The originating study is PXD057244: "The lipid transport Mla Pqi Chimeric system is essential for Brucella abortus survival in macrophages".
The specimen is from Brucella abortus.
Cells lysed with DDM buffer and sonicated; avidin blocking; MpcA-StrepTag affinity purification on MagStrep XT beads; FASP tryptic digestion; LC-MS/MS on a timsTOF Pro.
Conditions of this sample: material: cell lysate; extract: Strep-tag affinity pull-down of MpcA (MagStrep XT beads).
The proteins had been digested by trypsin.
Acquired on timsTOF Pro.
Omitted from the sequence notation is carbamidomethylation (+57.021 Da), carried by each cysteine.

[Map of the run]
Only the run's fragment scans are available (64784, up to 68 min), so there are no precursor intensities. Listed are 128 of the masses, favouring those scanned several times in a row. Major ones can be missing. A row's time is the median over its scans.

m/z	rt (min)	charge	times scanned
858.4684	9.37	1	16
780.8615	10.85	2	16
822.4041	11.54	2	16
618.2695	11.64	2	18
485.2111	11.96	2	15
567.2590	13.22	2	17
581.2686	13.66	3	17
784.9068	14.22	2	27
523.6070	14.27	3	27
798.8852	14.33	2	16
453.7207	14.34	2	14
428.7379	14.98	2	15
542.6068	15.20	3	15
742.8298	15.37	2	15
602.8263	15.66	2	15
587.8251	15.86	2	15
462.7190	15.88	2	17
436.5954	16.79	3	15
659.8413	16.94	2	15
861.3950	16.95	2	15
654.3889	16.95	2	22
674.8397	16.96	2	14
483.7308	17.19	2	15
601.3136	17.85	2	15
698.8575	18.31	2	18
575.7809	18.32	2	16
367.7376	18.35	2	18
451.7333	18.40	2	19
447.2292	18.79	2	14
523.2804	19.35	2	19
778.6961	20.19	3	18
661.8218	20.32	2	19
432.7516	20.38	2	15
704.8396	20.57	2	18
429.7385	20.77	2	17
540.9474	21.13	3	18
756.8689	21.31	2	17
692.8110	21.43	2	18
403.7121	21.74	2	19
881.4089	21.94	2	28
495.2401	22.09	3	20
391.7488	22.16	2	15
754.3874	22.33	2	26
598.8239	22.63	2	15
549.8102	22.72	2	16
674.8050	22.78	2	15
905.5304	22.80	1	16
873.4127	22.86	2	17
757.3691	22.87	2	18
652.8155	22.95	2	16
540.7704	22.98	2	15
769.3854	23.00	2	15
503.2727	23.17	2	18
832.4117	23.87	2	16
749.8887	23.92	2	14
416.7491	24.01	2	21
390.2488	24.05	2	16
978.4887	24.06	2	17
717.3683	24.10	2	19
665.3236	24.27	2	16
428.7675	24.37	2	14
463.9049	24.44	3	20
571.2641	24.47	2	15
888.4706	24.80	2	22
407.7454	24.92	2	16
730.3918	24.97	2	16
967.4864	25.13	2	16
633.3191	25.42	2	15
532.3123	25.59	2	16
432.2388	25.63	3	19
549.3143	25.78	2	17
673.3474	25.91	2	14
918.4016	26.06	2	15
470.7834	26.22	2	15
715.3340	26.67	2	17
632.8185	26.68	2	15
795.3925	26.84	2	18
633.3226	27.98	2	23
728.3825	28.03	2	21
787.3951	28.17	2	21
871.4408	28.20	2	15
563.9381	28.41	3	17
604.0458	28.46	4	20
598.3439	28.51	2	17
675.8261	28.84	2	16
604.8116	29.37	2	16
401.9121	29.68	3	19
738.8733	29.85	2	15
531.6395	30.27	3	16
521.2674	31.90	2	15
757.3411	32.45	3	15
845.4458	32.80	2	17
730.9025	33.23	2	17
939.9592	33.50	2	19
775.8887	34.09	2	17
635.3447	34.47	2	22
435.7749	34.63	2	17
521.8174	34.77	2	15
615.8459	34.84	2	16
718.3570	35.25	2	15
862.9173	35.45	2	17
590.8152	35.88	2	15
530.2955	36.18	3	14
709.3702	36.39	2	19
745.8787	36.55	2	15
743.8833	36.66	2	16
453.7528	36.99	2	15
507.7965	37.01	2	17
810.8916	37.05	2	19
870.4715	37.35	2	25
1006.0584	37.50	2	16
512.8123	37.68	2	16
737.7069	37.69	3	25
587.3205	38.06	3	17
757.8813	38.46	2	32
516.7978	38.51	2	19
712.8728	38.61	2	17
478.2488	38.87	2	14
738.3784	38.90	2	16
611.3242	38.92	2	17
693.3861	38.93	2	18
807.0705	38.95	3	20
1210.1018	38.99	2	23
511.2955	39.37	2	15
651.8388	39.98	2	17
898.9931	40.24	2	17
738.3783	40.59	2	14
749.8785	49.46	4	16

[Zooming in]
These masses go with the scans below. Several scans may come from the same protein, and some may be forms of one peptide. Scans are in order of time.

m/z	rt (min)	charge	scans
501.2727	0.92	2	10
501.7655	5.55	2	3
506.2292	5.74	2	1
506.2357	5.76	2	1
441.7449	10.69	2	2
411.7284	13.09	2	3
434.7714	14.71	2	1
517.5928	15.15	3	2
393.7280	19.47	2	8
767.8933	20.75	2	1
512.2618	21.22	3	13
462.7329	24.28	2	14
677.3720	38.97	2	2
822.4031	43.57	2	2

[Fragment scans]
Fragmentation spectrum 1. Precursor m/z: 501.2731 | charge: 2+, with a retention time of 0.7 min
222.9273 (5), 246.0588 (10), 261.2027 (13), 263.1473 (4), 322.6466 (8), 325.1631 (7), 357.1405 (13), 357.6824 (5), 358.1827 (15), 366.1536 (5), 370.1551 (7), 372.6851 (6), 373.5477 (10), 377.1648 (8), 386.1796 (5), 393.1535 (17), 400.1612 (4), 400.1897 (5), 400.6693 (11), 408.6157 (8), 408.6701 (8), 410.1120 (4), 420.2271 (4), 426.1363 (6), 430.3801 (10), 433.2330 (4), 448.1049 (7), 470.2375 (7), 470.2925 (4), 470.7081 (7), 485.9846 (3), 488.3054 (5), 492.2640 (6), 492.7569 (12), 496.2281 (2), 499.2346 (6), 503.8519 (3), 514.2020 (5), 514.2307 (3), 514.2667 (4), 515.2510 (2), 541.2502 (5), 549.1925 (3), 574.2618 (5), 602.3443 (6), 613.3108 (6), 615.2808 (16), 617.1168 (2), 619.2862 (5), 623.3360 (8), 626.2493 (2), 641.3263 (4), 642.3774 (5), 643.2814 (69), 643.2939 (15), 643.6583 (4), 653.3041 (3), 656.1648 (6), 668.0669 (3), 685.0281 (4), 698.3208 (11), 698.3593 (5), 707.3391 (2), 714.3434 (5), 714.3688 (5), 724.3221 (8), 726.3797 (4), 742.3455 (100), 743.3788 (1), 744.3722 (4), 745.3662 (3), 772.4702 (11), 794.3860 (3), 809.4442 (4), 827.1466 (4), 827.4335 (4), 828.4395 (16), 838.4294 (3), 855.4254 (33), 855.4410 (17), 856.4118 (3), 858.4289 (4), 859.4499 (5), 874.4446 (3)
Best match: EGGRNEVIK, 98%
Assigned peaks:
488.3054: y4
602.3443: y5
400.1897: b4
514.2307: b5
643.2814: b6
742.3455: b7
855.4254: b8
470.2925: y4-H2O
496.2281: b5-H2O
626.2493: b6-NH3
724.3221: b7-H2O
615.2808: a6
714.3434: a7
827.4335: a8
492.2640: prec-H2O(2+)
492.7569: prec-NH3(2+)

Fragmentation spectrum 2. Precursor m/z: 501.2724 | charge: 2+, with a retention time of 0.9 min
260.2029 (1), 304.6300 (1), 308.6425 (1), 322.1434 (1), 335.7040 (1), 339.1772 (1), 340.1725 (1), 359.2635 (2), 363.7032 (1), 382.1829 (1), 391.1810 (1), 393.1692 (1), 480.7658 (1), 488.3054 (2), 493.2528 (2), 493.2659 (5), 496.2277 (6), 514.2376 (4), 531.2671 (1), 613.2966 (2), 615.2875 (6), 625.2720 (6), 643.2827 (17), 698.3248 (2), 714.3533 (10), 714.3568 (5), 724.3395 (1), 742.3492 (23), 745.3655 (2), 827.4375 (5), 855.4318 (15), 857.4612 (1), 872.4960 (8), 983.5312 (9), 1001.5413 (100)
Same precursor as scan 1 and at about the same time. Shared peaks include that scan's b5, b6, b7, b8 and y4.
Best match: EGGRNEVIK, 99%
Assigned peaks:
359.2635: y3
488.3054: y4
872.4960: y8
514.2376: b5
643.2827: b6
322.1434: b6(2+)
742.3492: b7
855.4318: b8
382.1829: b4-H2O
496.2277: b5-H2O
625.2720: b6-H2O
724.3395: b7-H2O
615.2875: a6
714.3533: a7
827.4375: a8
1001.5413: prec

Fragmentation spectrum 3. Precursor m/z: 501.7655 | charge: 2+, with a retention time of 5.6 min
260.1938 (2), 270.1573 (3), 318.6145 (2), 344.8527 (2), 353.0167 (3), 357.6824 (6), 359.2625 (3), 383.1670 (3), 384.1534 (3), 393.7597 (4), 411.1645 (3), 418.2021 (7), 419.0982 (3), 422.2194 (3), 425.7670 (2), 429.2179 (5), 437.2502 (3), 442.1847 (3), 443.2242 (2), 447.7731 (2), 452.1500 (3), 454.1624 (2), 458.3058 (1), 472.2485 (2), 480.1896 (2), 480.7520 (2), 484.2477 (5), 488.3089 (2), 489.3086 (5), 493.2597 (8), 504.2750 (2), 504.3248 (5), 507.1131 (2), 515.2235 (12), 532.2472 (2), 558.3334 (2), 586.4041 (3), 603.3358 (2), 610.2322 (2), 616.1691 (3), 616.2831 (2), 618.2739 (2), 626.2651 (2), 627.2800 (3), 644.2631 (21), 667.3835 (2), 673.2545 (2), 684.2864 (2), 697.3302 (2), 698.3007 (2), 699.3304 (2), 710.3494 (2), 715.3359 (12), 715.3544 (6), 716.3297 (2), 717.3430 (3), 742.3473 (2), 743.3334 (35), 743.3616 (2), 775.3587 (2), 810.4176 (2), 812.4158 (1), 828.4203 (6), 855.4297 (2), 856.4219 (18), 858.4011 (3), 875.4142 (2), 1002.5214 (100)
Relative to scan 1, the neutral mass is about 0.98 Da heavier. Shared peaks include scan 1's y4. Shifted by that mass: that scan's b5 to 515.2235, b6 to 644.2631, b7 to 743.3334, b8 to 856.4219, y5 to 603.3358.
Best match: EGGRN(deam)EVIK, 98%
Assigned peaks:
260.1938: y2
359.2625: y3
488.3089: y4
603.3358: y5
437.2502: y8(2+)
515.2235: b5
644.2631: b6
743.3334: b7
856.4219: b8
383.1670: b4-NH3
626.2651: b6-H2O
715.3359: a7
828.4203: a8
493.2597: prec-NH3(2+)
1002.5214: prec

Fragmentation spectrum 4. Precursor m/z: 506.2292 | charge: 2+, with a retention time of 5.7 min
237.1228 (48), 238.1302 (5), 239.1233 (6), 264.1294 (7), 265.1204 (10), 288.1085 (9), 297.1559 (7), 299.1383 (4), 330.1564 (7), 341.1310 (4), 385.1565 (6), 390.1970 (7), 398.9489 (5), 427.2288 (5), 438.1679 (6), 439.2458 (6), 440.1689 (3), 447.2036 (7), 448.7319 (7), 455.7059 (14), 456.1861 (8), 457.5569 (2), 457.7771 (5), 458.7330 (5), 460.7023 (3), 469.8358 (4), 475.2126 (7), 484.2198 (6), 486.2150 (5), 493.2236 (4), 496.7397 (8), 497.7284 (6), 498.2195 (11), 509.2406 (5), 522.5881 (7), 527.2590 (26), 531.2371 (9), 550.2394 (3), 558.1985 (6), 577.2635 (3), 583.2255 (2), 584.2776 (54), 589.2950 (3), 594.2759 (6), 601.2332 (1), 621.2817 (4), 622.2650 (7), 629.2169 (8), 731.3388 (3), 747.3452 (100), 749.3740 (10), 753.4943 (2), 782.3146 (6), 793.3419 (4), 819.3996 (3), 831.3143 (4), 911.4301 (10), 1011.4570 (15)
Best match: TYYGHGADK, 99%
Assigned peaks:
390.1970: y4
527.2590: y5
264.1294: y5(2+)
584.2776: y6
747.3452: y7
455.7059: y8(2+)
265.1204: b2
622.2650: b5
509.2406: y5-H2O
237.1228: a2
1011.4570: prec

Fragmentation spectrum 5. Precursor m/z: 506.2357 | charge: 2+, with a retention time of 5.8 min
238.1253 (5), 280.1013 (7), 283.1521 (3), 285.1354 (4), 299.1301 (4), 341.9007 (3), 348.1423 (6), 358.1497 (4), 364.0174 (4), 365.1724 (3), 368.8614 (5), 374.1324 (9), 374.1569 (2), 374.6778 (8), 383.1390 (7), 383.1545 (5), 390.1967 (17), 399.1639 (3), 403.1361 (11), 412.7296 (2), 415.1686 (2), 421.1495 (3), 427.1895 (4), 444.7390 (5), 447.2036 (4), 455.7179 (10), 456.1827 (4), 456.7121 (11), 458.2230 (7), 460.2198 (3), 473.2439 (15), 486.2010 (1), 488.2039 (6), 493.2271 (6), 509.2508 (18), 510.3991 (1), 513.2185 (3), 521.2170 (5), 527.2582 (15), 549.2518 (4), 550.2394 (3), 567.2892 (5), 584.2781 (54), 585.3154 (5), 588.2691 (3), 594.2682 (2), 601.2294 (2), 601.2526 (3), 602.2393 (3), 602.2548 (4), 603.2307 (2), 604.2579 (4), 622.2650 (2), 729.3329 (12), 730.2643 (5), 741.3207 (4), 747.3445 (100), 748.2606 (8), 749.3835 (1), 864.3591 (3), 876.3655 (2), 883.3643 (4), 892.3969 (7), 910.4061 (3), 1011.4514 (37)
Same precursor as scan 4 and at about the same time. Shared peaks include scan 4's b5, y4, y5, y6 and y7.
Best match: TYYGHGADK, 90%
Assigned peaks:
390.1967: y4
527.2582: y5
584.2781: y6
747.3445: y7
910.4061: y8
622.2650: b5
509.2508: y5-H2O
729.3329: y7-H2O
365.1724: y7-H2O(2+)
892.3969: y8-H2O
604.2579: b5-H2O
594.2682: a5
1011.4514: prec
358.1497: int(YGH)
521.2170: int(YYGH)

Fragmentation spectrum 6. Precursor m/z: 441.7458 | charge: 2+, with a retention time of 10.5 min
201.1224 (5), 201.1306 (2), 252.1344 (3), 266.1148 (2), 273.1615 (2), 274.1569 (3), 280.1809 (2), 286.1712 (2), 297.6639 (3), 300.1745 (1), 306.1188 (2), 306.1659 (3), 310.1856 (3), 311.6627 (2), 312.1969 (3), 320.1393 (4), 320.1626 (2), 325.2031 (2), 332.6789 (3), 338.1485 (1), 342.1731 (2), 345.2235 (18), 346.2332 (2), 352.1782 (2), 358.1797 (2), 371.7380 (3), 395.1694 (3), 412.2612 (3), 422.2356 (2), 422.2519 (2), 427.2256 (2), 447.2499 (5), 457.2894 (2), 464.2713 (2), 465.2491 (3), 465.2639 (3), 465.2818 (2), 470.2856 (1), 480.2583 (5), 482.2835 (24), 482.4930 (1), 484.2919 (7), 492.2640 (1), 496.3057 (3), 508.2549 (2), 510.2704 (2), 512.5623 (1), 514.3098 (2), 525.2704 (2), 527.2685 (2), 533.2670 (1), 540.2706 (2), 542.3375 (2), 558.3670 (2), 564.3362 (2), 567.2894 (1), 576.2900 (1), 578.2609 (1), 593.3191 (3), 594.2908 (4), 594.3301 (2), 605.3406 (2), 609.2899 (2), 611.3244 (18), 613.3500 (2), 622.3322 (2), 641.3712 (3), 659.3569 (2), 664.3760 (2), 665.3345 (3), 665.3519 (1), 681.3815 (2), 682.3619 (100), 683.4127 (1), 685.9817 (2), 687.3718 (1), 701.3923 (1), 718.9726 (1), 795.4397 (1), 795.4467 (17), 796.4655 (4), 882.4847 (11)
Best match: SIAEHGIR, 99%
Assigned peaks:
345.2235: y3
482.2835: y4
611.3244: y5
306.1659: y5(2+)
682.3619: y6
795.4467: y7
201.1224: b2
464.2713: y4-H2O
593.3191: y5-H2O
665.3345: y6-NH3
332.6789: y6-H2O(2+)
395.1694: int(AEHG)

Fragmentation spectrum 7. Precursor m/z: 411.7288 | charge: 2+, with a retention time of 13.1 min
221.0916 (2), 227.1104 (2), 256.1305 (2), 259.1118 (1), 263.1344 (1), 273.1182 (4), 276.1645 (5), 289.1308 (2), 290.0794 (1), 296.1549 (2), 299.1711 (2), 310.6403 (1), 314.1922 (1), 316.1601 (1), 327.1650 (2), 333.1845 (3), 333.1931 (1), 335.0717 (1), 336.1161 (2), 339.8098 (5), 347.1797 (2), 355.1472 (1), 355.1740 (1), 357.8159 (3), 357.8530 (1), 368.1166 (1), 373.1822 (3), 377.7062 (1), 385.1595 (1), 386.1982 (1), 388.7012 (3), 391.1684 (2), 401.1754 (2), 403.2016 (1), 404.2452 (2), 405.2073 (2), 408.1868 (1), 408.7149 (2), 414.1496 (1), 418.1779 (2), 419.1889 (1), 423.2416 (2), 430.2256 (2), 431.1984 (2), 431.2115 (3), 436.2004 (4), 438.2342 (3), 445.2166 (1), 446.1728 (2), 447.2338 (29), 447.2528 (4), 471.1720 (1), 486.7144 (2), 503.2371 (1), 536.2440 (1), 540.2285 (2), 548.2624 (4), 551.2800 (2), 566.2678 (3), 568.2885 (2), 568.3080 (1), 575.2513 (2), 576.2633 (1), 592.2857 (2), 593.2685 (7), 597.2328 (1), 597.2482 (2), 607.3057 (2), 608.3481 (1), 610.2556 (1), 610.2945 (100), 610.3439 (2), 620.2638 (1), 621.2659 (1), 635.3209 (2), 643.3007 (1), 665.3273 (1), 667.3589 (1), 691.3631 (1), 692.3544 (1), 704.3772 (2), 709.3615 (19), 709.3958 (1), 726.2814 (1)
Best match: LVYGGGTR, 99%
Assigned peaks:
276.1645: y2
333.1845: y3
447.2338: y5
610.2945: y6
709.3615: y7
316.1601: y3-NH3
373.1822: y4-NH3
592.2857: y6-H2O
593.2685: y6-NH3
691.3631: y7-H2O
221.0916: int(YG)
273.1182: int(GGGT)

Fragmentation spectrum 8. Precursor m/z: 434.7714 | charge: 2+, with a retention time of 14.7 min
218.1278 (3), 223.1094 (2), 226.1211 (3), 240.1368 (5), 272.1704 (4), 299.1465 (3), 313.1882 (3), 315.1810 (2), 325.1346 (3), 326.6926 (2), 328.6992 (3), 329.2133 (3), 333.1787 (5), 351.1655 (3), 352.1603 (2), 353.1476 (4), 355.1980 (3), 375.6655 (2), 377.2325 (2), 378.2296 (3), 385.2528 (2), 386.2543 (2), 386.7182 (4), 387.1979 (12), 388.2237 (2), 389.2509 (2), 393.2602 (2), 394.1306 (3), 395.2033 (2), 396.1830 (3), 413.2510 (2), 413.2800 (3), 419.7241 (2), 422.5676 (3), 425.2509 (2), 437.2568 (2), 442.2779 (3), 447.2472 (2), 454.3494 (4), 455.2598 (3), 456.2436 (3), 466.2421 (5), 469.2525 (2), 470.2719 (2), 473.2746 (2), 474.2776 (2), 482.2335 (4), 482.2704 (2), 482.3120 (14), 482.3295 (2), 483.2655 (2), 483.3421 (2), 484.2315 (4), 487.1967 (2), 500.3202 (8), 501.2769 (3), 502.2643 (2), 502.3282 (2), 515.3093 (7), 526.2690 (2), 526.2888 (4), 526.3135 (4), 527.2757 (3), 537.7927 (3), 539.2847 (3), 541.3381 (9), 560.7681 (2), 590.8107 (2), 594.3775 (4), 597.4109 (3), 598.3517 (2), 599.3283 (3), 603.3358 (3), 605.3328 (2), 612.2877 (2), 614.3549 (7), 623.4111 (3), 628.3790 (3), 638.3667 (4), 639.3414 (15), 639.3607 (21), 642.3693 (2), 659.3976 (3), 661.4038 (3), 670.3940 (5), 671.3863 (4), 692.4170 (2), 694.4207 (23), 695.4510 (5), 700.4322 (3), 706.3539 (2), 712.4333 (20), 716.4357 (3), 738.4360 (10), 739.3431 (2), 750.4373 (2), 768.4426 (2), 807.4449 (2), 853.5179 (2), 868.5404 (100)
Best match: no reliable match

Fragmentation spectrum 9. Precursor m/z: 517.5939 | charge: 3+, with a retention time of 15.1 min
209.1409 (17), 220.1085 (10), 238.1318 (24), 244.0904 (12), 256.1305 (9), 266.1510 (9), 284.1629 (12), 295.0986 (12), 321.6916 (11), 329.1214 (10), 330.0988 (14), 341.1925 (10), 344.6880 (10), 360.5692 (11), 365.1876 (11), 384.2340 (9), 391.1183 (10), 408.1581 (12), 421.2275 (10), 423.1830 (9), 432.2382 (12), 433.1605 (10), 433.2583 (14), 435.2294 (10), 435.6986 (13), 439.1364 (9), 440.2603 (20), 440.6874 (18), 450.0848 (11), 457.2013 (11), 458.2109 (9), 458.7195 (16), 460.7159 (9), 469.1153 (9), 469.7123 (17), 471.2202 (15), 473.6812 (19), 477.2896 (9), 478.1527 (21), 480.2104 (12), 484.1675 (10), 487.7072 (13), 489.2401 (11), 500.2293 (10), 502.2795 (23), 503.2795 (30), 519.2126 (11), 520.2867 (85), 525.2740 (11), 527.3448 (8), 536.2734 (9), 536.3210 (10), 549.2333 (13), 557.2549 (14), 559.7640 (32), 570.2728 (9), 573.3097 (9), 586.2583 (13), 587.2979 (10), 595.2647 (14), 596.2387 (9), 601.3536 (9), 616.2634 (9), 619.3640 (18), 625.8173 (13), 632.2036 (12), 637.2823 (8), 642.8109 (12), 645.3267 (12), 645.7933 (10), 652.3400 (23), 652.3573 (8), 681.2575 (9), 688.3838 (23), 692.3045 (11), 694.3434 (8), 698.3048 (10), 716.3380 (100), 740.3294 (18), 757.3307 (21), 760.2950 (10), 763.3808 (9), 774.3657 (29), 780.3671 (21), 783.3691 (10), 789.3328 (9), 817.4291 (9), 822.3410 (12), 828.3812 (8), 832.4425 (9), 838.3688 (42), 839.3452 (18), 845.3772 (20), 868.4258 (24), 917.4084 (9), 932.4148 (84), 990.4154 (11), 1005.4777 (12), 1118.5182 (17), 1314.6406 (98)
Best match: HVPVSVSEEM(ox)VGHK, 99%
Assigned peaks:
341.1925: y3
440.2603: y4
587.2979: y5
716.3380: y6
845.3772: y7
932.4148: y8
1118.5182: y10
559.7640: y10(2+)
1314.6406: y12
433.2583: b4
520.2867: b5
619.3640: b6
570.2728: y5-NH3
652.3400: y6-CH4SO
502.2795: b5-H2O
601.3536: b6-H2O
688.3838: b7-H2O
344.6880: b7-H2O(2+)
817.4291: b8-H2O
209.1409: a2
266.1510: int(PVS-H2O)
284.1629: int(PVS)

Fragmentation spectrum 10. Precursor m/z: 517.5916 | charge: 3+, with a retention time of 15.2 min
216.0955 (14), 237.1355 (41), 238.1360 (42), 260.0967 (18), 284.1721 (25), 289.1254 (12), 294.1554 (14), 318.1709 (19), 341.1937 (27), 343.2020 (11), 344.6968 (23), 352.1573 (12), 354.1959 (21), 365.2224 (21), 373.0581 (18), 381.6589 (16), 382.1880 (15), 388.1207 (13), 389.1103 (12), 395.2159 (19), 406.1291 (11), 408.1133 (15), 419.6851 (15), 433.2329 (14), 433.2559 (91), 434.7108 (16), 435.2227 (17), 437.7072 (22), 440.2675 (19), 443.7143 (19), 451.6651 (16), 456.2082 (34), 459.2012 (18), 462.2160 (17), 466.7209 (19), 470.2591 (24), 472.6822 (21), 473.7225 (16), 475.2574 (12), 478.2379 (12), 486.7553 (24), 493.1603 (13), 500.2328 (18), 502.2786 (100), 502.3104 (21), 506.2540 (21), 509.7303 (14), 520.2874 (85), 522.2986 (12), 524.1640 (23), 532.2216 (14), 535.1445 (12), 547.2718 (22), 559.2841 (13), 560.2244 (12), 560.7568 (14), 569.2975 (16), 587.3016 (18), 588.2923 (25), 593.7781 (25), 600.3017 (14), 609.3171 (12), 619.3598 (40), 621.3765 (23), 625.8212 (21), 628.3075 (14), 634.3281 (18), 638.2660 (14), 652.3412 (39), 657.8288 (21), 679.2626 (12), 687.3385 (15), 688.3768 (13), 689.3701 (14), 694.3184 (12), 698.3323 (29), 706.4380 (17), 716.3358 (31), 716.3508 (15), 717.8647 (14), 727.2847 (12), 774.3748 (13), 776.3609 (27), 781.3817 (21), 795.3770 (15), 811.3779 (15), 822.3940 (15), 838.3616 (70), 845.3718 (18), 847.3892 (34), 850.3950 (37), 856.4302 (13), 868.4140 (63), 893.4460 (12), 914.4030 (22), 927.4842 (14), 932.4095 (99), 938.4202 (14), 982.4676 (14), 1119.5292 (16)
The same precursor as scan 9 and at about the same time. Shared peaks include that scan's b5, b6, y3, y4, y5, y6, y7 and y8.
Best match: HVPVSVSEEM(ox)VGHK, 99%
Assigned peaks:
284.1721: y2
341.1937: y3
440.2675: y4
587.3016: y5
294.1554: y5(2+)
716.3358: y6
845.3718: y7
932.4095: y8
657.8288: y12(2+)
237.1355: b2
433.2559: b4
520.2874: b5
619.3598: b6
652.3412: y6-CH4SO
698.3323: y6-H2O
781.3817: y7-CH4SO
868.4140: y8-CH4SO
914.4030: y8-H2O
600.3017: y11-H2O(2+)
625.8212: y12-CH4SO(2+)
502.2786: b5-H2O
688.3768: b7-H2O
344.6968: b7-H2O(2+)
388.1207: int(EEM(ox)-H2O)
406.1291: int(EEM(ox))
470.2591: int(PVSVS)
493.1603: int(SEEM(ox))

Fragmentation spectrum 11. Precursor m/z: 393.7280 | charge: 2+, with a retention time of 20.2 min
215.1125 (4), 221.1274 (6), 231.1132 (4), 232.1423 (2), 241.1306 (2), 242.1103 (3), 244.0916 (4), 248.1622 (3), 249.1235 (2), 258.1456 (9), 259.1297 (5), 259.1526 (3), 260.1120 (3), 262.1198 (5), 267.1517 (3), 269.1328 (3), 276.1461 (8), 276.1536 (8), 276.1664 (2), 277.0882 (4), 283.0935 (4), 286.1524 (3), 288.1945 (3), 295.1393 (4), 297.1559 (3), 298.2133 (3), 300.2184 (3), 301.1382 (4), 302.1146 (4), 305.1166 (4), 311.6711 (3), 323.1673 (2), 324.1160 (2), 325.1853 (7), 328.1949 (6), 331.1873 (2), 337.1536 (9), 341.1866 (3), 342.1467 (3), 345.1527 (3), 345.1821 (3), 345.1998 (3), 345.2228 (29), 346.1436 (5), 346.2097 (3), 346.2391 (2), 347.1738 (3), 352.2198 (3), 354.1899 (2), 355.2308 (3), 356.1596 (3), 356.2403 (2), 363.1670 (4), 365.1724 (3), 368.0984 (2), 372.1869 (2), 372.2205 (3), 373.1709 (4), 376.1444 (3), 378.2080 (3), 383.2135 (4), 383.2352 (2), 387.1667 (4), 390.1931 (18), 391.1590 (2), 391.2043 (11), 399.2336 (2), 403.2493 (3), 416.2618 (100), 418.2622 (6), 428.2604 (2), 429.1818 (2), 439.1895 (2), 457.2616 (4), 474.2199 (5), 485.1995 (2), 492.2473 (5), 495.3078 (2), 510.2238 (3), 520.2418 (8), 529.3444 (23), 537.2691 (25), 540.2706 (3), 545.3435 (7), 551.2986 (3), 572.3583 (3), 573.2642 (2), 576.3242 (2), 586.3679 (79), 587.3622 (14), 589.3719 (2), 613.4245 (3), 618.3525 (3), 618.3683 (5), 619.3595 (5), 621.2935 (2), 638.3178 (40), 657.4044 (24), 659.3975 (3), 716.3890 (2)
Best match: EAGLALGR, 99%
Assigned peaks:
232.1423: y2
345.2228: y3
416.2618: y4
529.3444: y5
586.3679: y6
657.4044: y7
215.1125: y2-NH3
328.1949: y3-NH3
399.2336: y4-NH3
298.2133: int(LAL)

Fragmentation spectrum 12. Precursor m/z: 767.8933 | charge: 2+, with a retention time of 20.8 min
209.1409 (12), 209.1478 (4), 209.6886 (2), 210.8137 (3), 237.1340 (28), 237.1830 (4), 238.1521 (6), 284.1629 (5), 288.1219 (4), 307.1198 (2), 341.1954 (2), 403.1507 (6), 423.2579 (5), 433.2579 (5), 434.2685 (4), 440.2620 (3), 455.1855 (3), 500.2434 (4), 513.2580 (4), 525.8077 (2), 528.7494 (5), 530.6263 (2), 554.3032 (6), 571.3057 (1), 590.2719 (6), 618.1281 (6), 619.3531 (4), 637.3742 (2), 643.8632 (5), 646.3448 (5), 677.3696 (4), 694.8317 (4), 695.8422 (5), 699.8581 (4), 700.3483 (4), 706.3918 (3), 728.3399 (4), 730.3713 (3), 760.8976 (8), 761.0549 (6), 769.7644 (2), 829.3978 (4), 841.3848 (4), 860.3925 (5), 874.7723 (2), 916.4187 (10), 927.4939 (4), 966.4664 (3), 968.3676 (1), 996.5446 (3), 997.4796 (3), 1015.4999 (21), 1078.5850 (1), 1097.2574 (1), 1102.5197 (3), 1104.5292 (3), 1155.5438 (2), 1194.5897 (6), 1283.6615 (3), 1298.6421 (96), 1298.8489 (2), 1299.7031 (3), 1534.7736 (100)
Compared with scan 10, the neutral mass is about 15.98 Da lighter. Shared peaks include that scan's b2, b4, b6, y3 and y4. Shifted by that mass: scan 10's y6 to 700.3483, y7 to 829.3978, y8 to 916.4187.
Best match: HVPVSVSEEMVGHK, 99%
Assigned peaks:
341.1954: y3
440.2620: y4
571.3057: y5
700.3483: y6
829.3978: y7
916.4187: y8
1015.4999: y9
1102.5197: y10
1298.6421: y12
237.1340: b2
433.2579: b4
619.3531: b6
706.3918: b7
1194.5897: b11
694.8317: b13(2+)
997.4796: y9-H2O
209.1409: a2
1534.7736: prec
284.1629: int(PVS)

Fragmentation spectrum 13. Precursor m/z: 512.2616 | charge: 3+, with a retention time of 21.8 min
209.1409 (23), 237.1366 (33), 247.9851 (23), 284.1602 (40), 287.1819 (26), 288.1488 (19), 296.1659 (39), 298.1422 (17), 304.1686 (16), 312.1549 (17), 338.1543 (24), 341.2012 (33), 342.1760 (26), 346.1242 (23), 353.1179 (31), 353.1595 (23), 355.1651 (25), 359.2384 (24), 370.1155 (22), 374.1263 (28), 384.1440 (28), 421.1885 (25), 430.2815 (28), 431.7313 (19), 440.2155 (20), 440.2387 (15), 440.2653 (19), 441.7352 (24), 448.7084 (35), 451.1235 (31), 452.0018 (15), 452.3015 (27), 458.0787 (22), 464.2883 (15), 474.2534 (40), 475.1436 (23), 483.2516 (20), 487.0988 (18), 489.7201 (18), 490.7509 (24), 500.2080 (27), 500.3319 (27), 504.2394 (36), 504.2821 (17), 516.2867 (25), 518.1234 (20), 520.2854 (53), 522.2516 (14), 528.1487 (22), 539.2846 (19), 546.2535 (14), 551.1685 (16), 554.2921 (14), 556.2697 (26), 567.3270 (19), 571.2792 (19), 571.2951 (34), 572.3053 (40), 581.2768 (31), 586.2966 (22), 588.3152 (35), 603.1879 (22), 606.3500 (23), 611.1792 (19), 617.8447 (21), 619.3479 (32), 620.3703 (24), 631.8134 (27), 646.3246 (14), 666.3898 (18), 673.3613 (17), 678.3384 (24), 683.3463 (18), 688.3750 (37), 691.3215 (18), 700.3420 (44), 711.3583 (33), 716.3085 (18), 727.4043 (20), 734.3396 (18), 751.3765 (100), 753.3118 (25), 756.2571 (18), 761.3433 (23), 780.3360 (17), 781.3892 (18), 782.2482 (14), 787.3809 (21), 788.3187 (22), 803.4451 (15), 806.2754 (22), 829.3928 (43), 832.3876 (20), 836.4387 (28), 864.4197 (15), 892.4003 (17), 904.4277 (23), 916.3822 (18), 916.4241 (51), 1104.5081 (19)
The same neutral mass as scan 12, at another charge. The peaks in common include scan 12's b2, b6, y4, y5, y6, y7 and y8.
Best match: HVPVSVSEEMVGHK, 90%
Assigned peaks:
440.2653: y4
571.2951: y5
700.3420: y6
829.3928: y7
916.4241: y8
237.1366: b2
520.2854: b5
619.3479: b6
688.3750: b7-H2O
209.1409: a2

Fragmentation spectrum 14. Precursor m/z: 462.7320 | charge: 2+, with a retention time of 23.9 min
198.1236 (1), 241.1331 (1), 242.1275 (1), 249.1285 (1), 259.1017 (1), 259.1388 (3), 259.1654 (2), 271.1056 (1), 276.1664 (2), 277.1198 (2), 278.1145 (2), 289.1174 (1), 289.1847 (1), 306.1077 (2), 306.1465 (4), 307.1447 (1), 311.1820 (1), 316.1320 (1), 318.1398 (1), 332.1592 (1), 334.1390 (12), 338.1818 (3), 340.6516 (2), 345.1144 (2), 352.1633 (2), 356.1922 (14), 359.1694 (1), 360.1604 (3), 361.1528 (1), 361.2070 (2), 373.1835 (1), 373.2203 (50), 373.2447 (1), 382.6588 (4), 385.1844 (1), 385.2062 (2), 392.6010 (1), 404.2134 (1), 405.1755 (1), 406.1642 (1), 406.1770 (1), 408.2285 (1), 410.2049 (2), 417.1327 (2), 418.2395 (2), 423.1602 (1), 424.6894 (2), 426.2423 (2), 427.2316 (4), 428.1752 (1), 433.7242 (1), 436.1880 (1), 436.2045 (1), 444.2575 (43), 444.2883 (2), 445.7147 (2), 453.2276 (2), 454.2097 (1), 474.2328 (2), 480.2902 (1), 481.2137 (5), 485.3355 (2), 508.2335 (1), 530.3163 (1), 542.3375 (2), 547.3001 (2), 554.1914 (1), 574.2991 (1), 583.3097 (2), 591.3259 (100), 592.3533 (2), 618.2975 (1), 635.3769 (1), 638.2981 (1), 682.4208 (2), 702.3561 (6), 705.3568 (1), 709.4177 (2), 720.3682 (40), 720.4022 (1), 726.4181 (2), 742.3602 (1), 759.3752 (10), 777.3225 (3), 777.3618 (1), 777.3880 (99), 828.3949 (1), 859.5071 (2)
Best match: FGEFAPTR, 99%
Assigned peaks:
276.1664: y2
373.2203: y3
444.2575: y4
591.3259: y5
720.3682: y6
777.3880: y7
334.1390: b3
481.2137: b4
259.1388: y2-NH3
356.1922: y3-NH3
426.2423: y4-H2O
427.2316: y4-NH3
574.2991: y5-NH3
702.3561: y6-H2O
759.3752: y7-H2O
316.1320: b3-H2O
306.1465: a3
277.1198: int(EF)
405.1755: int(GEFA)

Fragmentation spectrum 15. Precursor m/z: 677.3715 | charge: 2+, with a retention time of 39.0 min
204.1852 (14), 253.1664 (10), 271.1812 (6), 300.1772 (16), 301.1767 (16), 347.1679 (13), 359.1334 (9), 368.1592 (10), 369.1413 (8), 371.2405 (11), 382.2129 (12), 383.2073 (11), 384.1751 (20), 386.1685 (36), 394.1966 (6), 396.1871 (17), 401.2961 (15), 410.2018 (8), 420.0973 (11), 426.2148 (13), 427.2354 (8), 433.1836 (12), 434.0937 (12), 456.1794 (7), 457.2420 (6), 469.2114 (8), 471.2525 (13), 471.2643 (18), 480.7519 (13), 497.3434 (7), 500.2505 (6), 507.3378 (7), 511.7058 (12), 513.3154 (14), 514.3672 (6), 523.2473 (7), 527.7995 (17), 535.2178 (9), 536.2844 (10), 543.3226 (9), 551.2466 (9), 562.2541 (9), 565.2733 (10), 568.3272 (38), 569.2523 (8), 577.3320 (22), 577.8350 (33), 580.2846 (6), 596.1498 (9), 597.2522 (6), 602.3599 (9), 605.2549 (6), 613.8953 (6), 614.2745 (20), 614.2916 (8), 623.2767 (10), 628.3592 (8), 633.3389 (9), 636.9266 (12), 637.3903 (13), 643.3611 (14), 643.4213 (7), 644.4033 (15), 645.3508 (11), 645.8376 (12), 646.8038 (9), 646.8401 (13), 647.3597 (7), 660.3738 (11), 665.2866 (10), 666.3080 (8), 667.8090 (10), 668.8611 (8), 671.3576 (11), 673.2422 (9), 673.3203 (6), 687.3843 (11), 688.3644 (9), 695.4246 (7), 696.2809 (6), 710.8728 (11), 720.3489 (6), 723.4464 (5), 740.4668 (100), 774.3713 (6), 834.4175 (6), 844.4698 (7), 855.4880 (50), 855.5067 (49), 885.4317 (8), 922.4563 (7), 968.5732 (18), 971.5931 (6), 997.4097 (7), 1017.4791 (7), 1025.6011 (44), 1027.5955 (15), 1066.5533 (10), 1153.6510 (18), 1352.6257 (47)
Best match: AEQGIDPELIIR, 99%
Assigned peaks:
514.3672: y4
643.4213: y5
740.4668: y6
855.4880: y7
968.5732: y8
1025.6011: y9
1153.6510: y10
577.3320: y10(2+)
386.1685: b4
614.2745: b6
1066.5533: b10
271.1812: y2-NH3
497.3434: y4-NH3
723.4464: y6-NH3
568.3272: y10-H2O(2+)
633.3389: y11-NH3(2+)
368.1592: b4-H2O
369.1413: b4-NH3
597.2522: b6-NH3
668.8611: prec-NH3(2+)

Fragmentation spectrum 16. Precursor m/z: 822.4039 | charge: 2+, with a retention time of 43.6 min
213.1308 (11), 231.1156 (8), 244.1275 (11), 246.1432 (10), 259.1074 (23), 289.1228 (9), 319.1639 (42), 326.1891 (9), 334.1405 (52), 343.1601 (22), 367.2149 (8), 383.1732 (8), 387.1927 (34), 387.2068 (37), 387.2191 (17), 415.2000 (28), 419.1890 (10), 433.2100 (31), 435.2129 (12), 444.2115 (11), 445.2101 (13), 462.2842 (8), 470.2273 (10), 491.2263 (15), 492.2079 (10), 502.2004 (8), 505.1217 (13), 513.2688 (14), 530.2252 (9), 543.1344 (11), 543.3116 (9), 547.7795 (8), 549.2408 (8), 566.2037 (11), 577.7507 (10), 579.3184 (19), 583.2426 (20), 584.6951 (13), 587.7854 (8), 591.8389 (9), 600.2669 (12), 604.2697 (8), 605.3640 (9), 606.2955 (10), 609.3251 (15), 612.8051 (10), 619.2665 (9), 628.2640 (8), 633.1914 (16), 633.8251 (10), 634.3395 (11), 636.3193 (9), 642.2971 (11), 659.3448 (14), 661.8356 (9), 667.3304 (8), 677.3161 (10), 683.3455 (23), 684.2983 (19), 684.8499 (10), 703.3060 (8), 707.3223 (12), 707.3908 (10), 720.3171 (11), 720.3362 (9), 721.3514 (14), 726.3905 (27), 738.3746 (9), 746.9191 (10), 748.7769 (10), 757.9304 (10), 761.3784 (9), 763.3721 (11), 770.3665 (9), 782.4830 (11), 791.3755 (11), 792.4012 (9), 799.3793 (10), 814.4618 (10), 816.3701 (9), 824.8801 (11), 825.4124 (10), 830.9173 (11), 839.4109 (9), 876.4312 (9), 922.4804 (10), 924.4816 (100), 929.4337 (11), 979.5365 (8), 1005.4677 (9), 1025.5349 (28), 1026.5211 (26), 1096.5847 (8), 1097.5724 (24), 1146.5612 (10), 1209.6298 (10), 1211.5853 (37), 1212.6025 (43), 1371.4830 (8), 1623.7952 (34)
Best match: no confident match

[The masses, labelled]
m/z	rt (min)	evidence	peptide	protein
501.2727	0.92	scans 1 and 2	EGGRNEVIK	rpsS
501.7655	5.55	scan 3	EGGRN(deam)EVIK	rpsS
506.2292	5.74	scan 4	TYYGHGADK	rpsS
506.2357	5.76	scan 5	TYYGHGADK	rpsS
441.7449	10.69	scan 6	SIAEHGIR	Cytokinin riboside 5'-monophosphate phosphoribohydrolase (Q57ES8)
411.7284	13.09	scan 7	LVYGGGTR	Cytokinin riboside 5'-monophosphate phosphoribohydrolase (Q57ES8)
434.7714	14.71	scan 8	unlabelled	-
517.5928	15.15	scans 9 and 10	HVPVSVSEEM(ox)VGHK	rpsS
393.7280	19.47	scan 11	EAGLALGR	Cytokinin riboside 5'-monophosphate phosphoribohydrolase (Q57ES8)
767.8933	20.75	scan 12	HVPVSVSEEMVGHK	rpsS
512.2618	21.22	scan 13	HVPVSVSEEMVGHK	rpsS
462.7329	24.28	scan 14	FGEFAPTR	rpsS
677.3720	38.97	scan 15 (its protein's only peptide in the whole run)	AEQGIDPELIIR	UspA domain-containing protein (Q57FN3) (rests on one peptide)
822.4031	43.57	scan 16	unlabelled	-

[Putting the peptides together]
- Scans 1, 2, 3, 4, 5, 9, 10, 12, 13 and 14: 4 peptides of Small ribosomal subunit protein uS19 (rpsS, Q57CR2). These scans cover residues 24-32 and 57-87 of its 92 residues.
- Scans 6, 7 and 11: 3 peptides of Cytokinin riboside 5'-monophosphate phosphoribohydrolase (BruAb1_0461, Q57ES8). These scans cover residues 23-46 of its 200 residues.